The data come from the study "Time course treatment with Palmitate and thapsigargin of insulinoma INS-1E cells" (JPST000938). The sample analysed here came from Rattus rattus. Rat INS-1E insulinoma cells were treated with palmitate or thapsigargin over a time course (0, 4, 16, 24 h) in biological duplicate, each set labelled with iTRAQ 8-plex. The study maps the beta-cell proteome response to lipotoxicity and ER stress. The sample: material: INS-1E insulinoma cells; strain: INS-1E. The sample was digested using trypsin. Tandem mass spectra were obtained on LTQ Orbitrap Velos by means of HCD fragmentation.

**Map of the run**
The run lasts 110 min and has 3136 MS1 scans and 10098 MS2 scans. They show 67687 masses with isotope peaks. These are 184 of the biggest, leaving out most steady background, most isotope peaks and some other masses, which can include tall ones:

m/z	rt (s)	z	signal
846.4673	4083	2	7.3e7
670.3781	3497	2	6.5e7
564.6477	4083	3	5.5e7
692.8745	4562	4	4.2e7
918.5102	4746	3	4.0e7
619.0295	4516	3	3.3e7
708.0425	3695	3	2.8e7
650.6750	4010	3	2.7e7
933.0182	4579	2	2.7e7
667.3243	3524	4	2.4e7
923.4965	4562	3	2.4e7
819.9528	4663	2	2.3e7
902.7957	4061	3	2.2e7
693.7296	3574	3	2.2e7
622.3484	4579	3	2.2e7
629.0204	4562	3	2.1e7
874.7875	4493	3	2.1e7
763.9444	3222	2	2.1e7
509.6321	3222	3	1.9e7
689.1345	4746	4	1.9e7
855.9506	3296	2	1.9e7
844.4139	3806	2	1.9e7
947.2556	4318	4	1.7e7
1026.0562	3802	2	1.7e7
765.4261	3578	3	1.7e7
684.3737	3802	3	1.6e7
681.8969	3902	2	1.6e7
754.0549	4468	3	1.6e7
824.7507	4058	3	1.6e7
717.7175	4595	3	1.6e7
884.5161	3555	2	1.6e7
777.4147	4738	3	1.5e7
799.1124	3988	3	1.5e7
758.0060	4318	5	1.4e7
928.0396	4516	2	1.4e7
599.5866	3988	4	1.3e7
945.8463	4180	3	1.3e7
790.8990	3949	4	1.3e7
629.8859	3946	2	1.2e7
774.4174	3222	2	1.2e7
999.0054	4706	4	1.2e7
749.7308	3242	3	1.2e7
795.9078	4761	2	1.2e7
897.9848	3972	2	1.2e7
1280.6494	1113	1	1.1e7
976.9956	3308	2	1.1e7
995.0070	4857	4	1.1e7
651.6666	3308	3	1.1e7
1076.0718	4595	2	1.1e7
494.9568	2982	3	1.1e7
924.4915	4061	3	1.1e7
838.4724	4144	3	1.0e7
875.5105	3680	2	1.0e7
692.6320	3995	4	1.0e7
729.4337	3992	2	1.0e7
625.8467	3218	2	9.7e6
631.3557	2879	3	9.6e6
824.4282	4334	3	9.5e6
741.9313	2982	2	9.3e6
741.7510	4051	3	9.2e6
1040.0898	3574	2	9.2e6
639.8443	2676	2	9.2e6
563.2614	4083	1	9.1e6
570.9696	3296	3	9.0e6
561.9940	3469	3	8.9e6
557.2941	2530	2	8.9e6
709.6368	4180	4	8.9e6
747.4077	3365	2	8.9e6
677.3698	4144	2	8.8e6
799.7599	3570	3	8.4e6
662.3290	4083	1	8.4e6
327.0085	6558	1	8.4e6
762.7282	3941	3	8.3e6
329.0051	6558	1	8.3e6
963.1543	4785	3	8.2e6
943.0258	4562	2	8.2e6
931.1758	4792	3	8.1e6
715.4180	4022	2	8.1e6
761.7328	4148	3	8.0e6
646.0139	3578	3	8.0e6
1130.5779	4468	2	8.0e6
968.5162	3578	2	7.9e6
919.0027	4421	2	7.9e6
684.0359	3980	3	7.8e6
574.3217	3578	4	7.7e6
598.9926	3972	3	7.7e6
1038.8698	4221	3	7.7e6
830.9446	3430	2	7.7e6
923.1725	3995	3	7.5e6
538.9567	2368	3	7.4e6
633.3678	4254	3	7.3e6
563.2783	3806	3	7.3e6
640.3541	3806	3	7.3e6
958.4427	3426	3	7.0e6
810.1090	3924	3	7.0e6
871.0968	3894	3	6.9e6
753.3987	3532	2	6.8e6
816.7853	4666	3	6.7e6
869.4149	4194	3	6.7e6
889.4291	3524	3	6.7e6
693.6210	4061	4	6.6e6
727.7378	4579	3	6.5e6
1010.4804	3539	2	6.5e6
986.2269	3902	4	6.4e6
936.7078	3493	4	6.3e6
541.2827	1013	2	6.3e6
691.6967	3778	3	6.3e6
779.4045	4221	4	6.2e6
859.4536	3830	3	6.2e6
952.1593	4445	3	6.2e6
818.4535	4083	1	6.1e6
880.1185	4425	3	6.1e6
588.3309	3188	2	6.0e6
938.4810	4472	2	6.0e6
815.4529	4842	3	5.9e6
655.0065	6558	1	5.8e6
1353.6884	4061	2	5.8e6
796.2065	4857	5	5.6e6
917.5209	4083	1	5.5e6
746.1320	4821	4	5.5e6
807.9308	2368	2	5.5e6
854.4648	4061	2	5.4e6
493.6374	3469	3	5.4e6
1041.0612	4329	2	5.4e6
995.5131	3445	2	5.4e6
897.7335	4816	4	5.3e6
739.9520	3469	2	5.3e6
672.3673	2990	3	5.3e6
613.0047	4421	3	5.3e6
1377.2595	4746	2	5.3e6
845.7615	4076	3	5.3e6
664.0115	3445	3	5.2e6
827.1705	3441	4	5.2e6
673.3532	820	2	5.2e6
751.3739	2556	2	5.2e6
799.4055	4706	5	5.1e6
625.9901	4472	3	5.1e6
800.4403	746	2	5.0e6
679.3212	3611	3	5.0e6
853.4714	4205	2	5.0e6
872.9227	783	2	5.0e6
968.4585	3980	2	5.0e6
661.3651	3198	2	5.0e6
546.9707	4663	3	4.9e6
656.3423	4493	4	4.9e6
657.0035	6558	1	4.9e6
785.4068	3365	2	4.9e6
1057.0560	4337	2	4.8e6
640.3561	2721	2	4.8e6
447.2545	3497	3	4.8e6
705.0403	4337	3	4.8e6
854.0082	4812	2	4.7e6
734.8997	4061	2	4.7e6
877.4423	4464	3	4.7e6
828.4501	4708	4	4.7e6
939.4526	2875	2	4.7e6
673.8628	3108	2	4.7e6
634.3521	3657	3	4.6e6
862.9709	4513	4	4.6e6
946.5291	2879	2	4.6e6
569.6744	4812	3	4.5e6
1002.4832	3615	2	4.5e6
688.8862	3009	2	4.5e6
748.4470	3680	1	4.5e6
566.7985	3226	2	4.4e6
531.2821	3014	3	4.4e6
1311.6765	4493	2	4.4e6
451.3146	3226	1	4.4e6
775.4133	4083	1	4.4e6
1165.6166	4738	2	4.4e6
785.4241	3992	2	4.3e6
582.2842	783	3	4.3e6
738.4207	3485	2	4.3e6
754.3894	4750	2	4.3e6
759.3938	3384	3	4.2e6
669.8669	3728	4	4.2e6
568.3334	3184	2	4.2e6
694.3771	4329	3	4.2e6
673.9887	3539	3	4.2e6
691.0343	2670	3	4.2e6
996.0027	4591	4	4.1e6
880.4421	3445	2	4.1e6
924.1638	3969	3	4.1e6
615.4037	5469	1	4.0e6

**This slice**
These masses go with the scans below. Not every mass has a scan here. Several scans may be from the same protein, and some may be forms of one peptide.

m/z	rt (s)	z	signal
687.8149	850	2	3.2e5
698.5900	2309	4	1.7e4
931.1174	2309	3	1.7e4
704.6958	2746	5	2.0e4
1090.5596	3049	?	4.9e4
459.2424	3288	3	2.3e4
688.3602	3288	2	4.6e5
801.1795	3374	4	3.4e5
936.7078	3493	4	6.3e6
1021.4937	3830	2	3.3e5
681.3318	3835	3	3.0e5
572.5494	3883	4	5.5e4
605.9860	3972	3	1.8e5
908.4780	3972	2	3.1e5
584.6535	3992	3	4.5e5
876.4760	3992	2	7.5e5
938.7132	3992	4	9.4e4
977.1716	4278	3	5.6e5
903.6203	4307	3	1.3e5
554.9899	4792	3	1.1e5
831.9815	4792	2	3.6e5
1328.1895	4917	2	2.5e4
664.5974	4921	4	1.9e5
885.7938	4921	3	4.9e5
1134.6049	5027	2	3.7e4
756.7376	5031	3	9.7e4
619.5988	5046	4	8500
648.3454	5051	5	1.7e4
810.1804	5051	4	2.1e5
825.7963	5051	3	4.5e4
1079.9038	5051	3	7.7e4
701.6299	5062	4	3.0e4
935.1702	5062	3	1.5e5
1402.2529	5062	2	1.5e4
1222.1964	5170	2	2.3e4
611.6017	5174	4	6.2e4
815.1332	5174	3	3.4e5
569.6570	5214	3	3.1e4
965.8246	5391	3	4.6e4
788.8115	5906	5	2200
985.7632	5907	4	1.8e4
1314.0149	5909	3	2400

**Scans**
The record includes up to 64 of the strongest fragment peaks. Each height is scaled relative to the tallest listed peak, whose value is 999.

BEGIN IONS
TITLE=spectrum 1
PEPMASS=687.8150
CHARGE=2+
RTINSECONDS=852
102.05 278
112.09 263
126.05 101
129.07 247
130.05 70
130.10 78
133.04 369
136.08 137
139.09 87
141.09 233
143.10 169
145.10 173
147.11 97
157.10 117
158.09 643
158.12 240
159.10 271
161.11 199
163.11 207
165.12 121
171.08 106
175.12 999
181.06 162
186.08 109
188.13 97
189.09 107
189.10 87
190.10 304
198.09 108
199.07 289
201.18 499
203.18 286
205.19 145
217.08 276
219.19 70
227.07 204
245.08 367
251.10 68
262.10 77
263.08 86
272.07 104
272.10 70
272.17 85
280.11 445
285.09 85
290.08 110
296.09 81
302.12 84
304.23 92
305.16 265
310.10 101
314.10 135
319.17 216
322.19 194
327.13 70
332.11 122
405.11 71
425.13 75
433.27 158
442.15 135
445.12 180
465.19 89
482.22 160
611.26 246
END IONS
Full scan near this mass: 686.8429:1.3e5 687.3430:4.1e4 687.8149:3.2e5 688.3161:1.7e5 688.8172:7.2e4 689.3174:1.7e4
Ion assignments: 175.12 is y1 | 322.19 is y2 | 482.22 is y3 | 611.26 is y4 | 433.27 is b1 | 158.09 is y1-NH3 | 305.16 is y2-NH3 | 465.19 is y3-NH3 | 314.10 is int SED-H2O | 332.11 is int SED | 405.11 is int DEC(cam) | 102.05 is immonium E | 112.09 is immonium R-NH3 | 133.04 is immonium C(cam)
Match: (itraq8)-QSEDEC(cam)FR
Certainty: 0.99
Protein: Nuclear receptor binding SET domain protein 2 (Nsd2, D4A9J4, Rattus norvegicus)

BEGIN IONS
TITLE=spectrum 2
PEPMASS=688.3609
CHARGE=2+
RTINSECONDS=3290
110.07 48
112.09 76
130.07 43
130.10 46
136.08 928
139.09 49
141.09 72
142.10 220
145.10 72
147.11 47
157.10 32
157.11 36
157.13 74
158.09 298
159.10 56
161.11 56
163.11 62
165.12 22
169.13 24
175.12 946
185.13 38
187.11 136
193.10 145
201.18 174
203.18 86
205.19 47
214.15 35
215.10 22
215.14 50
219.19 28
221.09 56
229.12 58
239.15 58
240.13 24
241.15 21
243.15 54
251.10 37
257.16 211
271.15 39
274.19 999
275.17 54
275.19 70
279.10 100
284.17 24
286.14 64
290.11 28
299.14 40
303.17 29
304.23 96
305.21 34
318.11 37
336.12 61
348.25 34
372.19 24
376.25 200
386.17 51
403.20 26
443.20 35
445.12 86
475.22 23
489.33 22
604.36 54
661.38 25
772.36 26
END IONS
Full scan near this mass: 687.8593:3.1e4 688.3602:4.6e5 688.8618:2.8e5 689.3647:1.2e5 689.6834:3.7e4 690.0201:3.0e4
Ion assignments: 175.12 is y1 | 274.19 is y2 | 772.36 is y6 | 376.25 is b1 | 489.33 is b2 | 604.36 is b3 | 661.38 is b4 | 157.11 is y1-H2O | 158.09 is y1-NH3 | 257.16 is y2-NH3 | 372.19 is y3-NH3 | 348.25 is a1 | 187.11 is int DV-CO | 193.10 is int GY-CO | 215.10 is int DV | 221.09 is int GY | 229.12 is int LD | 251.10 is int YD-CO | 279.10 is int YD | 286.14 is int LDG | 336.12 is int DGY | 112.09 is immonium R-NH3 | 136.08 is immonium Y | 305.21 is whole tag | 275.19 is y2 M+1
Match: (itraq8)-ALDGYYDVR
Certainty: 0.99
Protein: Serine hydrolase-like 2 (Serhl2, D4A071, Rattus norvegicus)

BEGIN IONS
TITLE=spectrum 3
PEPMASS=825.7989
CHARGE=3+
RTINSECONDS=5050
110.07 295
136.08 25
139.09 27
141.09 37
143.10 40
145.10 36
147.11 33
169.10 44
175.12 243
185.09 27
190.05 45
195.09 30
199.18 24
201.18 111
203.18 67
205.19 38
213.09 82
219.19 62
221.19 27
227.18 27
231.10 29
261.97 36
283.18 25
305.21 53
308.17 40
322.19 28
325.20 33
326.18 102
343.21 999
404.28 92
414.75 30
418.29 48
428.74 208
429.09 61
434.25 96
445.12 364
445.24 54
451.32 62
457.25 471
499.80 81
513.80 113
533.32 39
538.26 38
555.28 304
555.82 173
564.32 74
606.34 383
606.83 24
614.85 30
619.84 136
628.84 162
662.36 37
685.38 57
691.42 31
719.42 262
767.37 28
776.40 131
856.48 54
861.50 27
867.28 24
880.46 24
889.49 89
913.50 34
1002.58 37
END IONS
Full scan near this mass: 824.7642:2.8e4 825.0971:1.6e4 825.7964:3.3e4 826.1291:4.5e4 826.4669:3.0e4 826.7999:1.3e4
Ion assignments: 175.12 is y1 | 343.21 is y3 | 555.28 is y5 | 767.37 is y7 | 880.46 is y8 | 662.36 is y18(3+) | 404.28 is b1 | 606.34 is b3 | 719.42 is b4 | 856.48 is b5 | 428.74 is b5(2+) | 913.50 is b6 | 457.25 is b6(2+) | 513.80 is b7(2+) | 564.32 is b8(2+) | 628.84 is b9(2+) | 685.38 is b10(2+) | 325.20 is y3-H2O | 326.18 is y3-NH3 | 538.26 is y5-NH3 | 619.84 is b9-H2O(2+) | 691.42 is a4 | 169.10 is int PA | 185.09 is int PD-CO | 195.09 is int HG | 199.18 is int LI-CO | 213.09 is int PD | 227.18 is int LI | 231.10 is int TE | 308.17 is int LHG | 110.07 is immonium H | 305.21 is whole tag
Match: (itraq8)-VSDLHGLTELILLPDPDPAR
Certainty: 0.99
Protein: Potassium channel subfamily K member 6 (Kcnk6, G3V8R8, Rattus norvegicus)

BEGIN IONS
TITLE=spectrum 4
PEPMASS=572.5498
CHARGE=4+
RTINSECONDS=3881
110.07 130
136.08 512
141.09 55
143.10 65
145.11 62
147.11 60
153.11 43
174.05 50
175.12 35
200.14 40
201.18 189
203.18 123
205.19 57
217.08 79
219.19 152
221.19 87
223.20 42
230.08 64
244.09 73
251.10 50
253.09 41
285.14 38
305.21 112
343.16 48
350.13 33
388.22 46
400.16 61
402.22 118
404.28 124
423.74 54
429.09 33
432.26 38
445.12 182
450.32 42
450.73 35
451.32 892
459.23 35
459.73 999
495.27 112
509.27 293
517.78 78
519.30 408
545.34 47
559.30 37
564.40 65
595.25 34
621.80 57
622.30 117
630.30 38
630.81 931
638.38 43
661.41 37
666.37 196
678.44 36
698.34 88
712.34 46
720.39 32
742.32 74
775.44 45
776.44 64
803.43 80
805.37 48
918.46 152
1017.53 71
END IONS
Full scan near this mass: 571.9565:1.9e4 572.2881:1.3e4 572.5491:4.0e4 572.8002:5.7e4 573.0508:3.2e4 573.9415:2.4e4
Ion assignments: 451.32 is y1 | 564.40 is y2 | 678.44 is y3 | 404.28 is b1 | 519.30 is b2 | 666.37 is b3 | 803.43 is b4 | 402.22 is b4(2+) | 918.46 is b5 | 459.73 is b5(2+) | 1017.53 is b6 | 509.27 is b6(2+) | 630.81 is b8(2+) | 712.34 is b9(2+) | 805.37 is b11(2+) | 661.41 is y3-NH3 | 776.44 is y4-NH3 | 450.73 is b5-H2O(2+) | 621.80 is b8-H2O(2+) | 622.30 is b8-NH3(2+) | 638.38 is a3 | 775.44 is a4 | 230.08 is int DN | 244.09 is int QD | 253.09 is int HD | 285.14 is int FH | 343.16 is int DVQ | 350.13 is int DYA | 400.16 is int DFH | 110.07 is immonium H | 136.08 is immonium Y | 305.21 is whole tag
Match: (itraq8)-VDFHDVQDYADNIK(itraq8)
Certainty: 0.99
Protein: RAB24, member RAS oncogene family (Rab24, A0A096MKB0, Rattus norvegicus)

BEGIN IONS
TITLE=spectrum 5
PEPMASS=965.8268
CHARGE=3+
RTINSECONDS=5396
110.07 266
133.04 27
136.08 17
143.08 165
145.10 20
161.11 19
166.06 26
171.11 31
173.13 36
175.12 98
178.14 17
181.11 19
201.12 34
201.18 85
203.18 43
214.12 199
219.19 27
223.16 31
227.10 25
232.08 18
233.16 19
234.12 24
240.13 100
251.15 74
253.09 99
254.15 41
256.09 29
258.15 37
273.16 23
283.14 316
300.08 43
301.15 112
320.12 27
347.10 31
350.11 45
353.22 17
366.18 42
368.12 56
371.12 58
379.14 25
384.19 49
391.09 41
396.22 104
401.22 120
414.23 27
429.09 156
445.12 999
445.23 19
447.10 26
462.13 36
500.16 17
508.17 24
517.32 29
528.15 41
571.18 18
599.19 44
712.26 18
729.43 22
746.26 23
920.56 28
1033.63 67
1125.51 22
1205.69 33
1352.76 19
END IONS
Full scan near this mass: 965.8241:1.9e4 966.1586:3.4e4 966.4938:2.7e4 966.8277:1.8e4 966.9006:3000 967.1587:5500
Ion assignments: -
Match: not identified

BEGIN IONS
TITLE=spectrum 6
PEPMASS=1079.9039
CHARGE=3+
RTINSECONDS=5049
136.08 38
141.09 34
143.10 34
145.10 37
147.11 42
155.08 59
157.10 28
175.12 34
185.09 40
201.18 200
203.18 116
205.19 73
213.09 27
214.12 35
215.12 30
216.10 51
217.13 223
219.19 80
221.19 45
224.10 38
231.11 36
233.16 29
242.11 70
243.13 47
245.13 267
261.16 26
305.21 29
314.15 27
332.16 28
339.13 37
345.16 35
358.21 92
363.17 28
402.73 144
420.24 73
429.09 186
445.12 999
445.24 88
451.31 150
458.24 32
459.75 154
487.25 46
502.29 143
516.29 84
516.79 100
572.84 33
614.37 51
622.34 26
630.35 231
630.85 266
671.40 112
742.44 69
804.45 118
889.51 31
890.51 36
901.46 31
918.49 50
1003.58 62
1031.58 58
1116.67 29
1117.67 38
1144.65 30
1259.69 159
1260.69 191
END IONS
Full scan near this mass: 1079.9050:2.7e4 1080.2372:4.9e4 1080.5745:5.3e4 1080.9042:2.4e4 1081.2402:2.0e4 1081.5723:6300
Ion assignments: 451.31 is y1 | 614.37 is y2 | 671.40 is y3 | 742.44 is y4 | 889.51 is y5 | 445.24 is y5(2+) | 420.24 is b1 | 804.45 is b4 | 402.73 is b4(2+) | 918.49 is b5 | 459.75 is b5(2+) | 1031.58 is b6 | 516.29 is b6(2+) | 1144.65 is b7 | 572.84 is b7(2+) | 1259.69 is b8 | 630.35 is b8(2+) | 901.46 is b5-NH3 | 890.51 is a5 | 1003.58 is a6 | 1116.67 is a7 | 224.10 is int PGS-H2O | 242.11 is int PGS | 314.15 is int SPF-H2O | 332.16 is int SPF | 345.16 is int FSQ-H2O | 358.21 is int PFL | 363.17 is int FSQ | 487.25 is int PFLE | 136.08 is immonium Y | 305.21 is whole tag | 516.79 is b6(2+) M+1 | 630.85 is b8(2+) M+1 | 1117.67 is a7 M+1 | 1260.69 is b8 M+1
Match: (itraq8)-DRIDNLIDPGSPFLEFSQFAGYK(itraq8)
Certainty: 0.99
Protein: Methylcrotonoyl-CoA carboxylase beta chain, mitochondrial (Mccc2, Q5XIT9, Rattus norvegicus)

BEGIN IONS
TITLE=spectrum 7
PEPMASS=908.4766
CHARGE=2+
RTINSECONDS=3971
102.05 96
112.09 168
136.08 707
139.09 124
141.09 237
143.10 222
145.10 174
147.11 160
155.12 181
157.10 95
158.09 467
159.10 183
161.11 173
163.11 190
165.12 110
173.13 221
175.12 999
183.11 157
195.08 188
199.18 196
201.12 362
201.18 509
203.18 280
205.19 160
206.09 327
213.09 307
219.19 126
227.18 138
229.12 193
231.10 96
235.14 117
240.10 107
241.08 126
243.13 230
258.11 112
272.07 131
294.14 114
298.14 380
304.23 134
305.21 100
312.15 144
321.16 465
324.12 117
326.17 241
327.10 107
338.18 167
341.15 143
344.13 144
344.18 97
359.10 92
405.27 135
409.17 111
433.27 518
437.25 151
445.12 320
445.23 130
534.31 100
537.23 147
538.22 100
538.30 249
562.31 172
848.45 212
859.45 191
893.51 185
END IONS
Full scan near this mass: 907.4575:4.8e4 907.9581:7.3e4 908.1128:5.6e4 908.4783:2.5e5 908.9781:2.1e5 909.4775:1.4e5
Ion assignments: 175.12 is y1 | 338.18 is y2 | 437.25 is y3 | 538.30 is y4 | 893.51 is y7 | 433.27 is b1 | 562.31 is b2 | 158.09 is y1-NH3 | 321.16 is y2-NH3 | 859.45 is b5-CH4SO | 405.27 is a1 | 534.31 is a2 | 326.17 is int IET-H2O | 344.18 is int IET | 102.05 is immonium E | 112.09 is immonium R-NH3 | 136.08 is immonium Y | 305.21 is whole tag
Match: (itraq8)-QEM(ox)VDIIETVYR
Certainty: 0.99
Protein: N-terminal amino-acid N(alpha)-acetyltransferase NatA (Txnl4a, A0ABK0LCJ6, Rattus norvegicus)

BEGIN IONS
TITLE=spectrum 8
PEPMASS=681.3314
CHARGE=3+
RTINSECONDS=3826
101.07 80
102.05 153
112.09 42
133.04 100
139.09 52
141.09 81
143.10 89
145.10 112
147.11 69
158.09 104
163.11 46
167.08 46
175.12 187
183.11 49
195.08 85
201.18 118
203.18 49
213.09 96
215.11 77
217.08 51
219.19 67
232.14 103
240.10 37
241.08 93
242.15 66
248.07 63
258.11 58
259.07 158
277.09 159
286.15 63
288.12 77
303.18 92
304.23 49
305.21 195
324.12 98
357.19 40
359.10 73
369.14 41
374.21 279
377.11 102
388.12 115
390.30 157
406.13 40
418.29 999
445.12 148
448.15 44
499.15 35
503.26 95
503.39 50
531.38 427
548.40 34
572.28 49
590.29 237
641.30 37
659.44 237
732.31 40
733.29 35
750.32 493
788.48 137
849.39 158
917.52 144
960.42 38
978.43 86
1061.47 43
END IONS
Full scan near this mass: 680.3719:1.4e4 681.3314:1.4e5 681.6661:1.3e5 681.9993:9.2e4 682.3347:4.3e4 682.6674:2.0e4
Ion assignments: 175.12 is y1 | 232.14 is y2 | 303.18 is y3 | 374.21 is y4 | 503.26 is y5 | 590.29 is y6 | 750.32 is y7 | 849.39 is y8 | 978.43 is y9 | 418.29 is b1 | 531.38 is b2 | 659.44 is b3 | 788.48 is b4 | 917.52 is b5 | 158.09 is y1-NH3 | 215.11 is y2-NH3 | 286.15 is y3-NH3 | 357.19 is y4-NH3 | 572.28 is y6-H2O | 732.31 is y7-H2O | 733.29 is y7-NH3 | 960.42 is y9-H2O | 1061.47 is y10-CH4SO | 390.30 is a1 | 503.39 is a2 | 217.08 is int SE | 240.10 is int QE-H2O | 242.15 is int IQ | 248.07 is int C(cam)S | 258.11 is int QE | 259.07 is int EM(ox)-H2O | 277.09 is int EM(ox) | 288.12 is int SEA | 359.10 is int C(cam)SE-H2O | 377.11 is int C(cam)SE | 388.12 is int EEM(ox)-H2O | 406.13 is int EEM(ox) | 448.15 is int C(cam)SEA | 101.07 is immonium Q | 102.05 is immonium E | 112.09 is immonium R-NH3 | 133.04 is immonium C(cam) | 305.21 is whole tag
Match: (itraq8)-IIQEEM(ox)EVC(cam)SEAAGR
Certainty: 0.99
Protein: Protein prenyltransferase alpha subunit repeat containing 1 (Ptar1, D3ZWG9, Rattus norvegicus)

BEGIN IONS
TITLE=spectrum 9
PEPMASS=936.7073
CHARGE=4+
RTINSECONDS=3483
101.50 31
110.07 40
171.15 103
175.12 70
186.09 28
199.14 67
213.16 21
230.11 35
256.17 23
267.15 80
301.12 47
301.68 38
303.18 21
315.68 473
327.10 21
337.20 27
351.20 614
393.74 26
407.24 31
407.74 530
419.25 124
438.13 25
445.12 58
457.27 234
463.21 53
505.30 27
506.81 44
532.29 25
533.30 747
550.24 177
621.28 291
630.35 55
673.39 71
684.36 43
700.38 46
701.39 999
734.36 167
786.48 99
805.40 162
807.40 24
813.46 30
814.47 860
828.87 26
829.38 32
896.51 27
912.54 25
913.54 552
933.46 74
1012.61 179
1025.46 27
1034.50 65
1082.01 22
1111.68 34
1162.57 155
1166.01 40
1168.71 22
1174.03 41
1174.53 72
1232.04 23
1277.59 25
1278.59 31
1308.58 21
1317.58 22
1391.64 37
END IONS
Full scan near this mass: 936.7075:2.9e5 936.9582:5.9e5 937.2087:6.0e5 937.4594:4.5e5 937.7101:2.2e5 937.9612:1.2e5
Ion assignments: 175.12 is y1 | 303.18 is y2 | 463.21 is y3 | 550.24 is y4 | 621.28 is y5 | 734.36 is y6 | 805.40 is y7 | 933.46 is y8 | 1034.50 is y9 | 1162.57 is y11 | 1277.59 is y12 | 1391.64 is y13 | 828.87 is y15(2+) | 1174.03 is y21(2+) | 419.25 is b1 | 533.30 is b2 | 630.35 is b3 | 701.39 is b4 | 814.47 is b5 | 913.54 is b6 | 1012.61 is b7 | 1111.68 is b8 | 1168.71 is b9 | 684.36 is b4-NH3 | 896.51 is b6-NH3 | 505.30 is a2 | 673.39 is a4 | 786.48 is a5 | 171.15 is int VV-CO | 186.09 is int GQ | 199.14 is int VV | 213.16 is int IV | 230.11 is int TQ | 256.17 is int VVG | 301.12 is int N(deam)GQ | 110.07 is immonium H | 829.38 is y15(2+) M+1 | 1174.53 is y21(2+) M+1 | 1278.59 is y12 M+1
Match: (itraq8)-NNPAIVVVGNN(deam)GQINYDHQNDGATQALASC(cam)QR
Certainty: 0.60
Could also be: (itraq8)-NNPAIVVVGNNGQIN(deam)YDHQNDGATQALASC(cam)QR 0.20; (itraq8)-NNPAIVVVGN(deam)NGQINYDHQNDGATQALASC(cam)QR 0.05
The peaks do not settle the modification site.
Protein: Protein ERGIC-53 (Lman1, Q62902, Rattus norvegicus)

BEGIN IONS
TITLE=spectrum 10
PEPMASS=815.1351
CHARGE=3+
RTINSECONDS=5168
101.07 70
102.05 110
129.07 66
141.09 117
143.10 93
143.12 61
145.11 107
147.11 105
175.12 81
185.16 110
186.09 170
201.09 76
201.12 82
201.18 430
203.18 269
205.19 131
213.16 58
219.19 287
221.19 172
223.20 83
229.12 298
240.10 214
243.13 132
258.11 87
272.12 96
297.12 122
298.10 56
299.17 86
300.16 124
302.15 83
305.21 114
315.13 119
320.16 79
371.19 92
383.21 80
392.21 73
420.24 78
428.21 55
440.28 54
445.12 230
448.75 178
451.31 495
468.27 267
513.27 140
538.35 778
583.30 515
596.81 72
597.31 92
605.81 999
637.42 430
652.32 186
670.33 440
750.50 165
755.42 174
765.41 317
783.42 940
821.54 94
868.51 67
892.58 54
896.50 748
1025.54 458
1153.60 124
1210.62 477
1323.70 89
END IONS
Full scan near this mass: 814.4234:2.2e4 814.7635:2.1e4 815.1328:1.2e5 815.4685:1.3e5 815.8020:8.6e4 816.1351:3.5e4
Ion assignments: 451.31 is y1 | 538.35 is y2 | 637.42 is y3 | 750.50 is y4 | 821.54 is y5 | 892.58 is y6 | 468.27 is b1 | 583.30 is b2 | 670.33 is b3 | 783.42 is b4 | 896.50 is b5 | 1025.54 is b6 | 1153.60 is b7 | 1210.62 is b8 | 1323.70 is b9 | 652.32 is b3-H2O | 765.41 is b4-H2O | 440.28 is a1 | 755.42 is a4 | 868.51 is a5 | 185.16 is int LV-CO | 186.09 is int QG | 201.09 is int EA | 201.12 is int SL | 213.16 is int LV | 229.12 is int VE | 240.10 is int EQ-H2O | 243.13 is int LE | 258.11 is int EQ | 272.12 is int EAA | 297.12 is int EQG-H2O | 299.17 is int QGL | 300.16 is int VEA | 315.13 is int EQG | 371.19 is int LEQ | 428.21 is int LEQG | 101.07 is immonium Q | 102.05 is immonium E | 305.21 is whole tag
Match: (itraq8)-YDSLLEQGLVEAALVSK(itraq8)
Certainty: 0.99
Protein: Nuclear receptor binding SET domain protein 2 (Nsd2, D4A9J4, Rattus norvegicus)

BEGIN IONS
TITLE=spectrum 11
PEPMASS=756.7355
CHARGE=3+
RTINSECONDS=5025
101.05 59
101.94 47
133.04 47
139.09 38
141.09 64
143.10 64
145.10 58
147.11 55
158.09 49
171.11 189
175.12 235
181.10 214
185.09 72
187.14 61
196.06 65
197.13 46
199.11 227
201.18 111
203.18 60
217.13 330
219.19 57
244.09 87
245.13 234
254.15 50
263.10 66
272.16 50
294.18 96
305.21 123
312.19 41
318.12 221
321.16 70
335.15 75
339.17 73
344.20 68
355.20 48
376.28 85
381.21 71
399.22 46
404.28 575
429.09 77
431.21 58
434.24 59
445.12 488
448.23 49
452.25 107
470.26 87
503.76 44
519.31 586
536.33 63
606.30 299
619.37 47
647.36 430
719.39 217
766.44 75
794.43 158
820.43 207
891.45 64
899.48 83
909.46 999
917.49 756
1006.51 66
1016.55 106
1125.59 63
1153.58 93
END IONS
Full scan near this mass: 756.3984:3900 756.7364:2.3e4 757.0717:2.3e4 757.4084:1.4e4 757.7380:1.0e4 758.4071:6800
Ion assignments: 175.12 is y1 | 335.15 is y2 | 448.23 is y3 | 606.30 is y5 | 719.39 is y6 | 820.43 is y7 | 917.49 is y8 | 1016.55 is y9 | 404.28 is b1 | 519.31 is b2 | 647.36 is b3 | 794.43 is b4 | 909.46 is b5 | 1006.51 is b6 | 1153.58 is b7 | 158.09 is y1-NH3 | 318.12 is y2-NH3 | 431.21 is y3-NH3 | 899.48 is y8-H2O | 891.45 is b5-H2O | 376.28 is a1 | 619.37 is a3 | 766.44 is a4 | 1125.59 is a7 | 171.11 is int PT-CO | 181.10 is int PT-H2O | 197.13 is int VP | 199.11 is int PT | 217.13 is int PF-CO | 244.09 is int DQ | 245.13 is int PF | 254.15 is int ISA-H2O | 263.10 is int FD | 272.16 is int ISA | 294.18 is int PTI-H2O | 312.19 is int PTI | 344.20 is int PFV | 399.22 is int PTIS | 470.26 is int PTISA | 133.04 is immonium C(cam) | 305.21 is whole tag
Match: (itraq8)-VDQFDPFVVPTISAIC(cam)R
Certainty: 0.99
Protein: DNA primase (Prim1, A0A8I6AML7, Rattus norvegicus)

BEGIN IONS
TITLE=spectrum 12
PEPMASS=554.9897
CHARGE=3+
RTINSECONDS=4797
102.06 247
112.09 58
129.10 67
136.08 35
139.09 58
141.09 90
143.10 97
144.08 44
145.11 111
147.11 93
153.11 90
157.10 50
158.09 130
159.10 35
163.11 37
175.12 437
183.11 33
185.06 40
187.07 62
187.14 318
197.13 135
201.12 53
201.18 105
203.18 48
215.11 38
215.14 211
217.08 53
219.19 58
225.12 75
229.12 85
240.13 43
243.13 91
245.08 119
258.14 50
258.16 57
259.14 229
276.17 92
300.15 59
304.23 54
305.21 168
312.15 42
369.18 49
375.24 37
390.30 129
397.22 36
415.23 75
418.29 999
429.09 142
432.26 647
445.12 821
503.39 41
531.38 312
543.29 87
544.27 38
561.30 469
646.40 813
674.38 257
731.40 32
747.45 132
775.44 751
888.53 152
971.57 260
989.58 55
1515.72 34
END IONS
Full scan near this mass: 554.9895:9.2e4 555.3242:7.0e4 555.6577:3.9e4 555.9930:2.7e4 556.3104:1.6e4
Ion assignments: 175.12 is y1 | 276.17 is y2 | 375.24 is y3 | 432.26 is y4 | 561.30 is y5 | 674.38 is y6 | 418.29 is b1 | 531.38 is b2 | 646.40 is b3 | 775.44 is b4 | 888.53 is b5 | 989.58 is b6 | 158.09 is y1-NH3 | 259.14 is y2-NH3 | 415.23 is y4-NH3 | 543.29 is y5-H2O | 544.27 is y5-NH3 | 971.57 is b6-H2O | 390.30 is a1 | 503.39 is a2 | 747.45 is a4 | 129.10 is int GV-CO | 157.10 is int GV | 183.11 is int VT-H2O | 187.07 is int EG | 187.14 is int LT-CO | 197.13 is int LT-H2O | 201.12 is int VT | 215.14 is int LT | 217.08 is int DE-CO | 225.12 is int EL-H2O | 229.12 is int LD | 243.13 is int EL | 245.08 is int DE | 300.15 is int LEG | 102.06 is immonium E | 112.09 is immonium R-NH3 | 305.21 is whole tag
Match: (itraq8)-LLDELTLEGVTR
Certainty: 0.99
Protein: NAD-dependent protein deacetylase sirtuin-2 (Sirt2, Q5RJQ4, Rattus norvegicus)

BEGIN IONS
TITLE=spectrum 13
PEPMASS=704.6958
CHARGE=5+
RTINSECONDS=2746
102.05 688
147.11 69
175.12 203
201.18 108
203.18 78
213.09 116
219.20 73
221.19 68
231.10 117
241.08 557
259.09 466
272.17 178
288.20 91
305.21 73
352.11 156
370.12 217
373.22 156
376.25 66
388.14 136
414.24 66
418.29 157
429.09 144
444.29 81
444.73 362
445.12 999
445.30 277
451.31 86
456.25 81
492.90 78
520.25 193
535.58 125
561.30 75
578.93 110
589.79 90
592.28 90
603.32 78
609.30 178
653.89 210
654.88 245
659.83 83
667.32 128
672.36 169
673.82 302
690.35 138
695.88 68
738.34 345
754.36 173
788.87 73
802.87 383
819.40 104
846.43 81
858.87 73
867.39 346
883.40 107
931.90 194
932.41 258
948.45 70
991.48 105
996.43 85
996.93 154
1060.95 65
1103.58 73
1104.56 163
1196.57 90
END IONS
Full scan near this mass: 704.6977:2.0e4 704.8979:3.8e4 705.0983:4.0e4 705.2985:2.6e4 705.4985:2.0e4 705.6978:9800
Ion assignments: 175.12 is y1 | 272.17 is y2 | 373.22 is y3 | 520.25 is y4 | 667.32 is y5 | 754.36 is y6 | 883.40 is y7 | 414.24 is b4(2+) | 609.30 is b7(2+) | 673.82 is b8(2+) | 738.34 is b9(2+) | 802.87 is b10(2+) | 535.58 is b10(3+) | 867.39 is b11(2+) | 931.90 is b12(2+) | 996.43 is b13(2+) | 1060.95 is b14(2+) | 456.25 is y4-CH4SO | 603.32 is y5-CH4SO | 690.35 is y6-CH4SO | 819.40 is y7-CH4SO | 948.45 is y8-CH4SO | 858.87 is b11-NH3(2+) | 370.12 is int EEE-H2O | 388.14 is int EEE | 102.05 is immonium E | 305.21 is whole tag | 932.41 is b12(2+) M+1 | 996.93 is b13(2+) M+1
Match: (itraq8)-TRQHC(cam)TEEEEEEEEEEEEESFM(ox)TPR
Certainty: 0.99
Protein: Protein phosphatase 4, regulatory subunit 2 (Ppp4r2, D4A8H5, Rattus norvegicus)

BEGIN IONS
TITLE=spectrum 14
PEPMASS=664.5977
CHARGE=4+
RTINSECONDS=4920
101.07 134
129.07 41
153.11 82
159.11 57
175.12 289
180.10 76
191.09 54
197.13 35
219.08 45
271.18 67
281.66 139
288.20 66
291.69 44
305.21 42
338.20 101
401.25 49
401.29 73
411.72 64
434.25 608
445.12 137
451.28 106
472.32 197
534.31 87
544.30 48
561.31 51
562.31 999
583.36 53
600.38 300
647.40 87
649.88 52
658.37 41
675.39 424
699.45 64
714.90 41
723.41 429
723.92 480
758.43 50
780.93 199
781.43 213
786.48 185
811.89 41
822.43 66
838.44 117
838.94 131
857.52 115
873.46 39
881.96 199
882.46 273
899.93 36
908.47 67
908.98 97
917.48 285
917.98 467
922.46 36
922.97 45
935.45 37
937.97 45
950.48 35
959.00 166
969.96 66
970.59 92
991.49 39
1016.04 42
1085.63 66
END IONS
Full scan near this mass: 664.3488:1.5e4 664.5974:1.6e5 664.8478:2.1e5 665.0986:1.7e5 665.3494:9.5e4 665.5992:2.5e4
Ion assignments: 175.12 is y1 | 288.20 is y2 | 401.29 is y3 | 472.32 is y4 | 600.38 is y5 | 699.45 is y6 | 786.48 is y7 | 857.52 is y8 | 1085.63 is y10 | 649.88 is y12(2+) | 723.41 is y13(2+) | 780.93 is y14(2+) | 838.44 is y15(2+) | 881.96 is y16(2+) | 917.48 is y17(2+) | 434.25 is b1 | 562.31 is b2 | 675.39 is b3 | 822.43 is b4 | 899.93 is b13(2+) | 935.45 is b14(2+) | 271.18 is y2-NH3 | 583.36 is y5-NH3 | 714.90 is y13-NH3(2+) | 908.47 is y17-H2O(2+) | 544.30 is b2-H2O | 658.37 is b3-NH3 | 758.43 is b4-CH4SO | 969.96 is b15-H2O(2+) | 534.31 is a2 | 647.40 is a3 | 191.09 is int M(ox)A-CO | 219.08 is int M(ox)A | 101.07 is immonium Q | 305.21 is whole tag | 723.92 is y13(2+) M+1 | 781.43 is y14(2+) M+1 | 838.94 is y15(2+) M+1 | 882.46 is y16(2+) M+1 | 908.98 is y17-H2O(2+) M+1 | 917.98 is y17(2+) M+1
Match: (itraq8)-EQLM(ox)ASDDFGRDLASVQALLR
Certainty: 0.99
Protein: Spectrin alpha chain, non-erythrocytic 1 (Sptan1, P16086, Rattus norvegicus)

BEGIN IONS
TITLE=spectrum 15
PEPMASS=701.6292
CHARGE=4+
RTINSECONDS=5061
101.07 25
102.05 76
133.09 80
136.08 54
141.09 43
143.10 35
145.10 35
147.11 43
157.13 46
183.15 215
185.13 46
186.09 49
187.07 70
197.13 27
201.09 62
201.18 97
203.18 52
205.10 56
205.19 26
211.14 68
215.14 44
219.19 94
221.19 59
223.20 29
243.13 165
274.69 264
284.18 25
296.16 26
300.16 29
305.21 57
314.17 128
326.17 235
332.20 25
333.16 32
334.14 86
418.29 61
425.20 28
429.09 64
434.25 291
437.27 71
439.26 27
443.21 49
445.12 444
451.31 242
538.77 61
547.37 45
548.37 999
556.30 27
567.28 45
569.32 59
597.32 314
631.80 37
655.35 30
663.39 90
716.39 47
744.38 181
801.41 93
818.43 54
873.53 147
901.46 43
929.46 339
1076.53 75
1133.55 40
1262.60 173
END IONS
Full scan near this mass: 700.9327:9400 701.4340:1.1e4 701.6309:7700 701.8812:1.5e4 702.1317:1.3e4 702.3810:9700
Ion assignments: 451.31 is y1 | 548.37 is y2 | 274.69 is y2(2+) | 663.39 is y3 | 332.20 is y3(2+) | 873.53 is y5 | 437.27 is y5(2+) | 434.25 is b1 | 597.32 is b2 | 744.38 is b3 | 801.41 is b4 | 929.46 is b5 | 1076.53 is b6 | 1133.55 is b7 | 1262.60 is b8 | 569.32 is a2 | 716.39 is a3 | 901.46 is a5 | 157.13 is int AI-CO | 183.15 is int LP-CO | 185.13 is int AI | 186.09 is int GQ | 187.07 is int GE | 201.09 is int EA | 205.10 is int FG | 211.14 is int LP | 215.14 is int EI-CO | 243.13 is int EI | 296.16 is int IEA-H2O | 300.16 is int GEI | 314.17 is int IEA | 326.17 is int PID | 333.16 is int FGQ | 334.14 is int FGE | 439.26 is int LPID | 443.21 is int EIEA | 101.07 is immonium Q | 102.05 is immonium E | 136.08 is immonium Y | 305.21 is whole tag
Match: (itraq8)-EYFGQFGEIEAIELPIDPK(itraq8)
Certainty: 0.99
Protein: Heterogeneous nuclear ribonucleoprotein A/B (Hnrnpab, A6HE59, Rattus norvegicus)

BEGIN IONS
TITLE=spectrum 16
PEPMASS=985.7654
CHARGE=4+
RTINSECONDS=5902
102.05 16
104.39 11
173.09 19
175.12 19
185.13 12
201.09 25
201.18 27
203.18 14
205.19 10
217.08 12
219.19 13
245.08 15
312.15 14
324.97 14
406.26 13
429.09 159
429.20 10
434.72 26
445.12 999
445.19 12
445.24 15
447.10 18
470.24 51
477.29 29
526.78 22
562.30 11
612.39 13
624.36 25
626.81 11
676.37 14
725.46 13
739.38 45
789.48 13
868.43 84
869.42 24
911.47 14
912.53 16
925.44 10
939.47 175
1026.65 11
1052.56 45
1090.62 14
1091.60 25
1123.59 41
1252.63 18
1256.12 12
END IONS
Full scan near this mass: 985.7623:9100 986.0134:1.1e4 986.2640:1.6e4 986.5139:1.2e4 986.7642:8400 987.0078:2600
Ion assignments: 175.12 is y1 | 676.37 is y5 | 1090.62 is y9 | 406.26 is b1 | 477.29 is b2 | 624.36 is b3 | 739.38 is b4 | 868.43 is b5 | 939.47 is b6 | 1052.56 is b7 | 1123.59 is b8 | 1252.63 is b9 | 612.39 is y5-CH4SO | 725.46 is y6-CH4SO | 911.47 is a6 | 429.20 is int DEAI | 102.05 is immonium E | 869.42 is b5 M+1
Match: (itraq8)-TAFDEAIAELDTLNEDSYK(itraq8)DSTLIM(ox)QLLR
Certainty: 0.90
Protein: 14-3-3 protein theta (Ywhaq, P68255, Rattus norvegicus)

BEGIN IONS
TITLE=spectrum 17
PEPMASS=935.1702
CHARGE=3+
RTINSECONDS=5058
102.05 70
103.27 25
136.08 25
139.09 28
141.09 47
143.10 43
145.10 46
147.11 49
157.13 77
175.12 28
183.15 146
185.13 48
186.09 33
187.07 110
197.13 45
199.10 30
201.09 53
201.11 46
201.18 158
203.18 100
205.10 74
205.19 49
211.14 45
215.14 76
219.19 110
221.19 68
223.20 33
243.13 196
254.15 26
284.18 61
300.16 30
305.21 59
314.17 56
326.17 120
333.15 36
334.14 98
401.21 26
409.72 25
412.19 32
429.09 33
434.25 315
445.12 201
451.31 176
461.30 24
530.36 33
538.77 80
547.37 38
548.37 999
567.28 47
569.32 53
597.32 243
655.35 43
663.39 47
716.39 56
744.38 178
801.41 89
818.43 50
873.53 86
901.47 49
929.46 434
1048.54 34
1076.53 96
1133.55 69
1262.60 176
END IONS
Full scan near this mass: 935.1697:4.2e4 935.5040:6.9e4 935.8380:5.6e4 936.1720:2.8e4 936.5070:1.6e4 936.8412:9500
The same neutral mass as scan 15, in a different charge state and at about the same time. Shared peaks include that scan's b5, b6, b7, b8, y1, y2, y3 and y5.
Ion assignments: 451.31 is y1 | 548.37 is y2 | 663.39 is y3 | 873.53 is y5 | 434.25 is b1 | 597.32 is b2 | 744.38 is b3 | 801.41 is b4 | 929.46 is b5 | 1076.53 is b6 | 1133.55 is b7 | 1262.60 is b8 | 530.36 is y2-H2O | 569.32 is a2 | 716.39 is a3 | 901.47 is a5 | 1048.54 is a6 | 157.13 is int AI-CO | 183.15 is int LP-CO | 185.13 is int AI | 186.09 is int GQ | 187.07 is int GE | 201.09 is int EA | 205.10 is int FG | 211.14 is int LP | 215.14 is int EI-CO | 243.13 is int EI | 300.16 is int GEI | 314.17 is int IEA | 326.17 is int PID | 333.15 is int FGQ | 334.14 is int FGE | 102.05 is immonium E | 136.08 is immonium Y | 305.21 is whole tag
Match: (itraq8)-EYFGQFGEIEAIELPIDPK(itraq8)
Certainty: 0.99
Protein: Heterogeneous nuclear ribonucleoprotein A/B (Hnrnpab, A6HE59, Rattus norvegicus)

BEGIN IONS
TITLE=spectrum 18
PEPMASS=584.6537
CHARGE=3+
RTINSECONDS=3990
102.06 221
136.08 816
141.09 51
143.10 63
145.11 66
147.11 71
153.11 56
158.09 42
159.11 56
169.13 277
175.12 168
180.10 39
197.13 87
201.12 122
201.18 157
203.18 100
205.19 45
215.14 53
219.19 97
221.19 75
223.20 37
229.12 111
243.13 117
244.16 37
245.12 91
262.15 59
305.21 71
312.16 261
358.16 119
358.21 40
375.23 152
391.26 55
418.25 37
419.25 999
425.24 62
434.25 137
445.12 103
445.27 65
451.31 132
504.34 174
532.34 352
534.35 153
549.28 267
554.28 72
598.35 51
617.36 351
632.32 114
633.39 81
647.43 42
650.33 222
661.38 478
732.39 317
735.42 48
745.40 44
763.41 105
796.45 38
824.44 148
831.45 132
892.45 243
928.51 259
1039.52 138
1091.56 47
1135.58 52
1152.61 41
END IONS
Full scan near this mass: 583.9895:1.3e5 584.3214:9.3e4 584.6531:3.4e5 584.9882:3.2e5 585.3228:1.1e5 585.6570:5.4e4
Ion assignments: 175.12 is y1 | 262.15 is y2 | 375.23 is y3 | 617.36 is y5 | 732.39 is y6 | 831.45 is y7 | 928.51 is y8 | 1091.56 is y9 | 419.25 is b1 | 532.34 is b2 | 661.38 is b3 | 824.44 is b4 | 1135.58 is b7 | 158.09 is y1-NH3 | 245.12 is y2-NH3 | 358.21 is y3-NH3 | 391.26 is a1 | 504.34 is a2 | 633.39 is a3 | 796.45 is a4 | 169.13 is int PV-CO | 197.13 is int PV | 201.12 is int IS | 215.14 is int IE-CO | 229.12 is int DL | 243.13 is int IE | 312.16 is int PVD | 358.16 is int DLE | 425.24 is int PVDL | 554.28 is int PVDLE | 102.06 is immonium E | 136.08 is immonium Y | 305.21 is whole tag
Match: (itraq8)-NIEYPVDLEISR
Certainty: 0.99
Protein: Ubiquitin carboxyl-terminal hydrolase 10 (Usp10, Q3KR59, Rattus norvegicus)

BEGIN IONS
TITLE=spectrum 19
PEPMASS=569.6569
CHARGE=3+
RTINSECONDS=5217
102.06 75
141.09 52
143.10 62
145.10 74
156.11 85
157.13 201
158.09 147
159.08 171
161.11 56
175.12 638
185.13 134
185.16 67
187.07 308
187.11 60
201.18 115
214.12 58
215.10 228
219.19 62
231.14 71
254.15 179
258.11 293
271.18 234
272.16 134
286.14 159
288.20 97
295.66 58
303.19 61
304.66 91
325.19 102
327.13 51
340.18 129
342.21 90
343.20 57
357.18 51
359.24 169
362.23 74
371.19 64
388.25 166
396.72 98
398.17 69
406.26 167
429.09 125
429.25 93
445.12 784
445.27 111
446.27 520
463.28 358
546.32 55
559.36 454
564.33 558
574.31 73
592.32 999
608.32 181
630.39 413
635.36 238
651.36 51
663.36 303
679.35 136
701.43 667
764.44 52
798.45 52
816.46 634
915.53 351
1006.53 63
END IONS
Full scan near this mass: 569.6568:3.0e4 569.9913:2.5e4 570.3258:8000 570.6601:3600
Ion assignments: 175.12 is y1 | 288.20 is y2 | 630.39 is y5 | 915.53 is y8 | 158.09 is y1-NH3 | 271.18 is y2-NH3 | 564.33 is y11-NH3(2+) | 406.26 is a1 | 325.19 is int TQL-H2O | 343.20 is int TQL | 102.06 is immonium E
Match: (itraq8)-EETAGVVSTQLIR
Certainty: 0.70
Could also be: (itraq8)-TLGLIDASWSAIR 0.15; anything else 0.15
Another sequence also explains some of the peaks.
Protein: Rano class II histocompatibility antigen, B-1 beta chain (RT1-Bb, P29826, Rattus norvegicus), if the peptide is right

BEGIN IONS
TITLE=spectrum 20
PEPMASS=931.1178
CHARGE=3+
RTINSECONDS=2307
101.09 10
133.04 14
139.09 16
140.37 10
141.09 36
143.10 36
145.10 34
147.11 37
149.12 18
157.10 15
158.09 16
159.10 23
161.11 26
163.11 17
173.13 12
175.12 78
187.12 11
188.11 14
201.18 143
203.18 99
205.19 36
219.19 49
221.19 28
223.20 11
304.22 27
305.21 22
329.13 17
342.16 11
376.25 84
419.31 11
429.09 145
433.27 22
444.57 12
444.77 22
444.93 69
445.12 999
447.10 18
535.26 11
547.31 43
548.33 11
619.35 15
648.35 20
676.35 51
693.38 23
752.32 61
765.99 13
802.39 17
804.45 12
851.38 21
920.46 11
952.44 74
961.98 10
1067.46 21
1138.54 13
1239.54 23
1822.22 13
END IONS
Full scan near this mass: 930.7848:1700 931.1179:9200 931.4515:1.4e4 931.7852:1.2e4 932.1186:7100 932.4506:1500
Ion assignments: 175.12 is y1 | 535.26 is y4 | 752.32 is y6 | 851.38 is y7 | 952.44 is y8 | 1067.46 is y9 | 1239.54 is y11 | 376.25 is b1 | 433.27 is b2 | 547.31 is b3 | 676.35 is b4 | 619.35 is b6(2+) | 920.46 is b12(2+) | 158.09 is y1-NH3 | 961.98 is b13-H2O(2+) | 648.35 is a4 | 133.04 is immonium C(cam) | 305.21 is whole tag
Match: (itraq8)-AGNEK(itraq8)EEGETADTVGC(cam)C(cam)SLR
Certainty: 0.99
Protein: DNA topoisomerase 1 (Top1, Q9WUL0, Rattus norvegicus)

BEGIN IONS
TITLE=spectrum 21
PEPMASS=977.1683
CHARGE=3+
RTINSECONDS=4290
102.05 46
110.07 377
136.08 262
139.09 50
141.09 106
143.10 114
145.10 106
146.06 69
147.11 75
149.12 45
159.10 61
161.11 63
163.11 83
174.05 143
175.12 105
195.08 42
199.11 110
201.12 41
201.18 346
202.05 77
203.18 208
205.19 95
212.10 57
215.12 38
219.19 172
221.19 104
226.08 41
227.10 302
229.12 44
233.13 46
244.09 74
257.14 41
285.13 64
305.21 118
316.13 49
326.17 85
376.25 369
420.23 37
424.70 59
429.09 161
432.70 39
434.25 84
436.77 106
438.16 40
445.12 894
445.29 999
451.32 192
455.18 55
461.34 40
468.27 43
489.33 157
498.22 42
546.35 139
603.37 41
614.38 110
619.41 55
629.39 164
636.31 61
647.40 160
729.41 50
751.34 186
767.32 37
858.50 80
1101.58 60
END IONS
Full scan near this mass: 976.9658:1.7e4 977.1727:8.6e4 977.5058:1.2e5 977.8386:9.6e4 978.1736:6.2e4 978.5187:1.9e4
Ion assignments: -
Match: no reliable match

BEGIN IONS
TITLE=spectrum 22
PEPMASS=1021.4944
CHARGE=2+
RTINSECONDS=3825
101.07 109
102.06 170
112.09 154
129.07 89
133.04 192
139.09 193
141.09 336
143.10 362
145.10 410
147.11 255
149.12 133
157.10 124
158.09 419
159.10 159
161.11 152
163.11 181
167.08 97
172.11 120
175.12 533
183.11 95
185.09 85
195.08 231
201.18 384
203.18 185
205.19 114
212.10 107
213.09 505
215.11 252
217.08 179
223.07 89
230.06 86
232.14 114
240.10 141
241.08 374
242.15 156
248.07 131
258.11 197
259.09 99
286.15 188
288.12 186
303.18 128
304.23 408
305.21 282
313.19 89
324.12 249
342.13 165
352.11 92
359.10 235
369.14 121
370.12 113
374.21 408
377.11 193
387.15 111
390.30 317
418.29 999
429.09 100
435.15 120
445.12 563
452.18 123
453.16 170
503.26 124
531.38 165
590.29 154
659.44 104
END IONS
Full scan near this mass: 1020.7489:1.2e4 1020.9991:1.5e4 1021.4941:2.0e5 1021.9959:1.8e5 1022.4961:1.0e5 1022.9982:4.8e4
Same neutral mass as scan 8, in a different charge state and at about the same time. The peaks in common include scan 8's b2, b3, y1, y2, y3, y4, y5 and y6.
Ion assignments: 175.12 is y1 | 232.14 is y2 | 303.18 is y3 | 374.21 is y4 | 503.26 is y5 | 590.29 is y6 | 418.29 is b1 | 531.38 is b2 | 659.44 is b3 | 158.09 is y1-NH3 | 215.11 is y2-NH3 | 286.15 is y3-NH3 | 390.30 is a1 | 288.12 is int SEA | 359.10 is int C(cam)SE-H2O | 369.14 is int QEE-H2O | 377.11 is int C(cam)SE | 387.15 is int QEE | 101.07 is immonium Q | 102.06 is immonium E | 112.09 is immonium R-NH3 | 133.04 is immonium C(cam) | 305.21 is whole tag
Match: (itraq8)-IIQEEM(ox)EVC(cam)SEAAGR
Certainty: 0.99
Protein: Protein prenyltransferase alpha subunit repeat containing 1 (Ptar1, D3ZWG9, Rattus norvegicus)

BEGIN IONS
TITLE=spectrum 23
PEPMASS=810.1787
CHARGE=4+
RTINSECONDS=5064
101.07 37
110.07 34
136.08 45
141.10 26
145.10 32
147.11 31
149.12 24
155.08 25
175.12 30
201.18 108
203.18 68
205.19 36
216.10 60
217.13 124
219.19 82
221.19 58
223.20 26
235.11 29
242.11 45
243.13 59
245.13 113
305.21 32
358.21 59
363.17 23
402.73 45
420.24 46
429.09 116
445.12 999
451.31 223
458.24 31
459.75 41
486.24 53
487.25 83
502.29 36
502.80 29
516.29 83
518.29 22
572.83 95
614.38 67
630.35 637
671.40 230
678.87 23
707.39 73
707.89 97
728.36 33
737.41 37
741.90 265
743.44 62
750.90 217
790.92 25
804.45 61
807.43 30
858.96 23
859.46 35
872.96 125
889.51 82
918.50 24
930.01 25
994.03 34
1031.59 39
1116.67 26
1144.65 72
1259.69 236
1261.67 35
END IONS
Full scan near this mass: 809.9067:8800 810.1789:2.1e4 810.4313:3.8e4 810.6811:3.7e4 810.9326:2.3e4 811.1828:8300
Same neutral mass as scan 6, in a different charge state and at about the same time. Recurring here: scan 6's b7, b7(2+), b8, b8(2+), y1, y2, y3 and y5.
Ion assignments: 451.31 is y1 | 614.38 is y2 | 671.40 is y3 | 889.51 is y5 | 420.24 is b1 | 804.45 is b4 | 402.73 is b4(2+) | 918.50 is b5 | 459.75 is b5(2+) | 516.29 is b6(2+) | 1144.65 is b7 | 572.83 is b7(2+) | 1259.69 is b8 | 630.35 is b8(2+) | 678.87 is b9(2+) | 707.39 is b10(2+) | 750.90 is b11(2+) | 872.96 is b13(2+) | 994.03 is b15(2+) | 741.90 is b11-H2O(2+) | 790.92 is b12-NH3(2+) | 1116.67 is a7 | 155.08 is int PG | 216.10 is int SQ | 217.13 is int PF-CO | 235.11 is int FS | 242.11 is int PGS | 243.13 is int LE | 245.13 is int PF | 358.21 is int PFL | 363.17 is int FSQ | 486.24 is int PGSPF | 487.25 is int PFLE | 101.07 is immonium Q | 136.08 is immonium Y | 305.21 is whole tag | 707.89 is b10(2+) M+1
Match: (itraq8)-DRIDNLIDPGSPFLEFSQFAGYK(itraq8)
Certainty: 0.99
Protein: Methylcrotonoyl-CoA carboxylase beta chain, mitochondrial (Mccc2, Q5XIT9, Rattus norvegicus)

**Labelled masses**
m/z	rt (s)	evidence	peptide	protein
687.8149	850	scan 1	(itraq8)-QSEDEC(cam)FR	Nsd2
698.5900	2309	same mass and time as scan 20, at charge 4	(itraq8)-AGNEK(itraq8)EEGETADTVGC(cam)C(cam)SLR	Top1
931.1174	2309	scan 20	(itraq8)-AGNEK(itraq8)EEGETADTVGC(cam)C(cam)SLR	Top1
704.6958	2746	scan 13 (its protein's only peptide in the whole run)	(itraq8)-TRQHC(cam)TEEEEEEEEEEEEESFM(ox)TPR	Ppp4r2 (rests on one peptide)
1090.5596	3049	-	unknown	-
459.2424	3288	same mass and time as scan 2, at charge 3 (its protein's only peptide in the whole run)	(itraq8)-ALDGYYDVR	Serhl2 (rests on one peptide)
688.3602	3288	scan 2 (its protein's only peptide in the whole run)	(itraq8)-ALDGYYDVR	Serhl2 (rests on one peptide)
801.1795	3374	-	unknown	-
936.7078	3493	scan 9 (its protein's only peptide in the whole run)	(itraq8)-NNPAIVVVGNN(deam)GQINYDHQNDGATQALASC(cam)QR (site uncertain)	Lman1 (rests on one peptide)
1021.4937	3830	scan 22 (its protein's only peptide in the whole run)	(itraq8)-IIQEEM(ox)EVC(cam)SEAAGR	Ptar1 (rests on one peptide)
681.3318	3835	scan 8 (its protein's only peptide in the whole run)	(itraq8)-IIQEEM(ox)EVC(cam)SEAAGR	Ptar1 (rests on one peptide)
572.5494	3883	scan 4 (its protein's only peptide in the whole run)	(itraq8)-VDFHDVQDYADNIK(itraq8)	Rab24 (rests on one peptide)
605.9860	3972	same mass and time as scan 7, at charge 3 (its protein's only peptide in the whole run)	(itraq8)-QEM(ox)VDIIETVYR	Txnl4a (rests on one peptide)
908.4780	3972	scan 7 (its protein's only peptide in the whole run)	(itraq8)-QEM(ox)VDIIETVYR	Txnl4a (rests on one peptide)
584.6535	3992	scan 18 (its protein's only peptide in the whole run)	(itraq8)-NIEYPVDLEISR	Usp10 (rests on one peptide)
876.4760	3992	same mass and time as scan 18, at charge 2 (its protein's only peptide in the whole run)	(itraq8)-NIEYPVDLEISR	Usp10 (rests on one peptide)
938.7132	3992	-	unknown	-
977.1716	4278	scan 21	unknown	-
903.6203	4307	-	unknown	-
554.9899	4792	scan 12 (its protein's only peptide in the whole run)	(itraq8)-LLDELTLEGVTR	Sirt2 (rests on one peptide)
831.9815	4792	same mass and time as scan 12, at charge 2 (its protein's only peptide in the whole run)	(itraq8)-LLDELTLEGVTR	Sirt2 (rests on one peptide)
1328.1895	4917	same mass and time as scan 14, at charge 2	(itraq8)-EQLM(ox)ASDDFGRDLASVQALLR	Sptan1
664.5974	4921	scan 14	(itraq8)-EQLM(ox)ASDDFGRDLASVQALLR	Sptan1
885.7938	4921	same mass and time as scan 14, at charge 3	(itraq8)-EQLM(ox)ASDDFGRDLASVQALLR	Sptan1
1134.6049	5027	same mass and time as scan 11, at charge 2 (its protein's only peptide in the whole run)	(itraq8)-VDQFDPFVVPTISAIC(cam)R	Prim1 (rests on one peptide)
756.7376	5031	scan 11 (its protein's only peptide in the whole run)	(itraq8)-VDQFDPFVVPTISAIC(cam)R	Prim1 (rests on one peptide)
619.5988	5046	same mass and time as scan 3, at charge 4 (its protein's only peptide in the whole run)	(itraq8)-VSDLHGLTELILLPDPDPAR	Kcnk6 (rests on one peptide)
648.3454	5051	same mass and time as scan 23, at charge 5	(itraq8)-DRIDNLIDPGSPFLEFSQFAGYK(itraq8)	Mccc2
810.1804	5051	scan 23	(itraq8)-DRIDNLIDPGSPFLEFSQFAGYK(itraq8)	Mccc2
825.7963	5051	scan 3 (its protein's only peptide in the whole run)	(itraq8)-VSDLHGLTELILLPDPDPAR	Kcnk6 (rests on one peptide)
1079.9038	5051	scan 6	(itraq8)-DRIDNLIDPGSPFLEFSQFAGYK(itraq8)	Mccc2
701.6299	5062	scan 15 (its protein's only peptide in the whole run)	(itraq8)-EYFGQFGEIEAIELPIDPK(itraq8)	Hnrnpab (rests on one peptide)
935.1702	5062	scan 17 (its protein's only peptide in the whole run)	(itraq8)-EYFGQFGEIEAIELPIDPK(itraq8)	Hnrnpab (rests on one peptide)
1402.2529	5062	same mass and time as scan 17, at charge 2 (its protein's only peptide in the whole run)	(itraq8)-EYFGQFGEIEAIELPIDPK(itraq8)	Hnrnpab (rests on one peptide)
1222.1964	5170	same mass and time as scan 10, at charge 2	(itraq8)-YDSLLEQGLVEAALVSK(itraq8)	Nsd2
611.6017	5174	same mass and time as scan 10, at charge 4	(itraq8)-YDSLLEQGLVEAALVSK(itraq8)	Nsd2
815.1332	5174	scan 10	(itraq8)-YDSLLEQGLVEAALVSK(itraq8)	Nsd2
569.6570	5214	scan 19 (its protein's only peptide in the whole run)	(itraq8)-EETAGVVSTQLIR (uncertain)	RT1-Bb, if the peptide is right (rests on one peptide)
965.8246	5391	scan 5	unknown	-
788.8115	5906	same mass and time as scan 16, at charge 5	(itraq8)-TAFDEAIAELDTLNEDSYK(itraq8)DSTLIM(ox)QLLR	Ywhaq
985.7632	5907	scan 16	(itraq8)-TAFDEAIAELDTLNEDSYK(itraq8)DSTLIM(ox)QLLR	Ywhaq
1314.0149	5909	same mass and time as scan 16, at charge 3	(itraq8)-TAFDEAIAELDTLNEDSYK(itraq8)DSTLIM(ox)QLLR	Ywhaq

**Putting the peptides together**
- Scans 1 and 10: 2 peptides of Nuclear receptor binding SET domain protein 2 (Nsd2, D4A9J4, Rattus norvegicus). These scans cover residues 175-191 and 1177-1184 of its 1305 residues.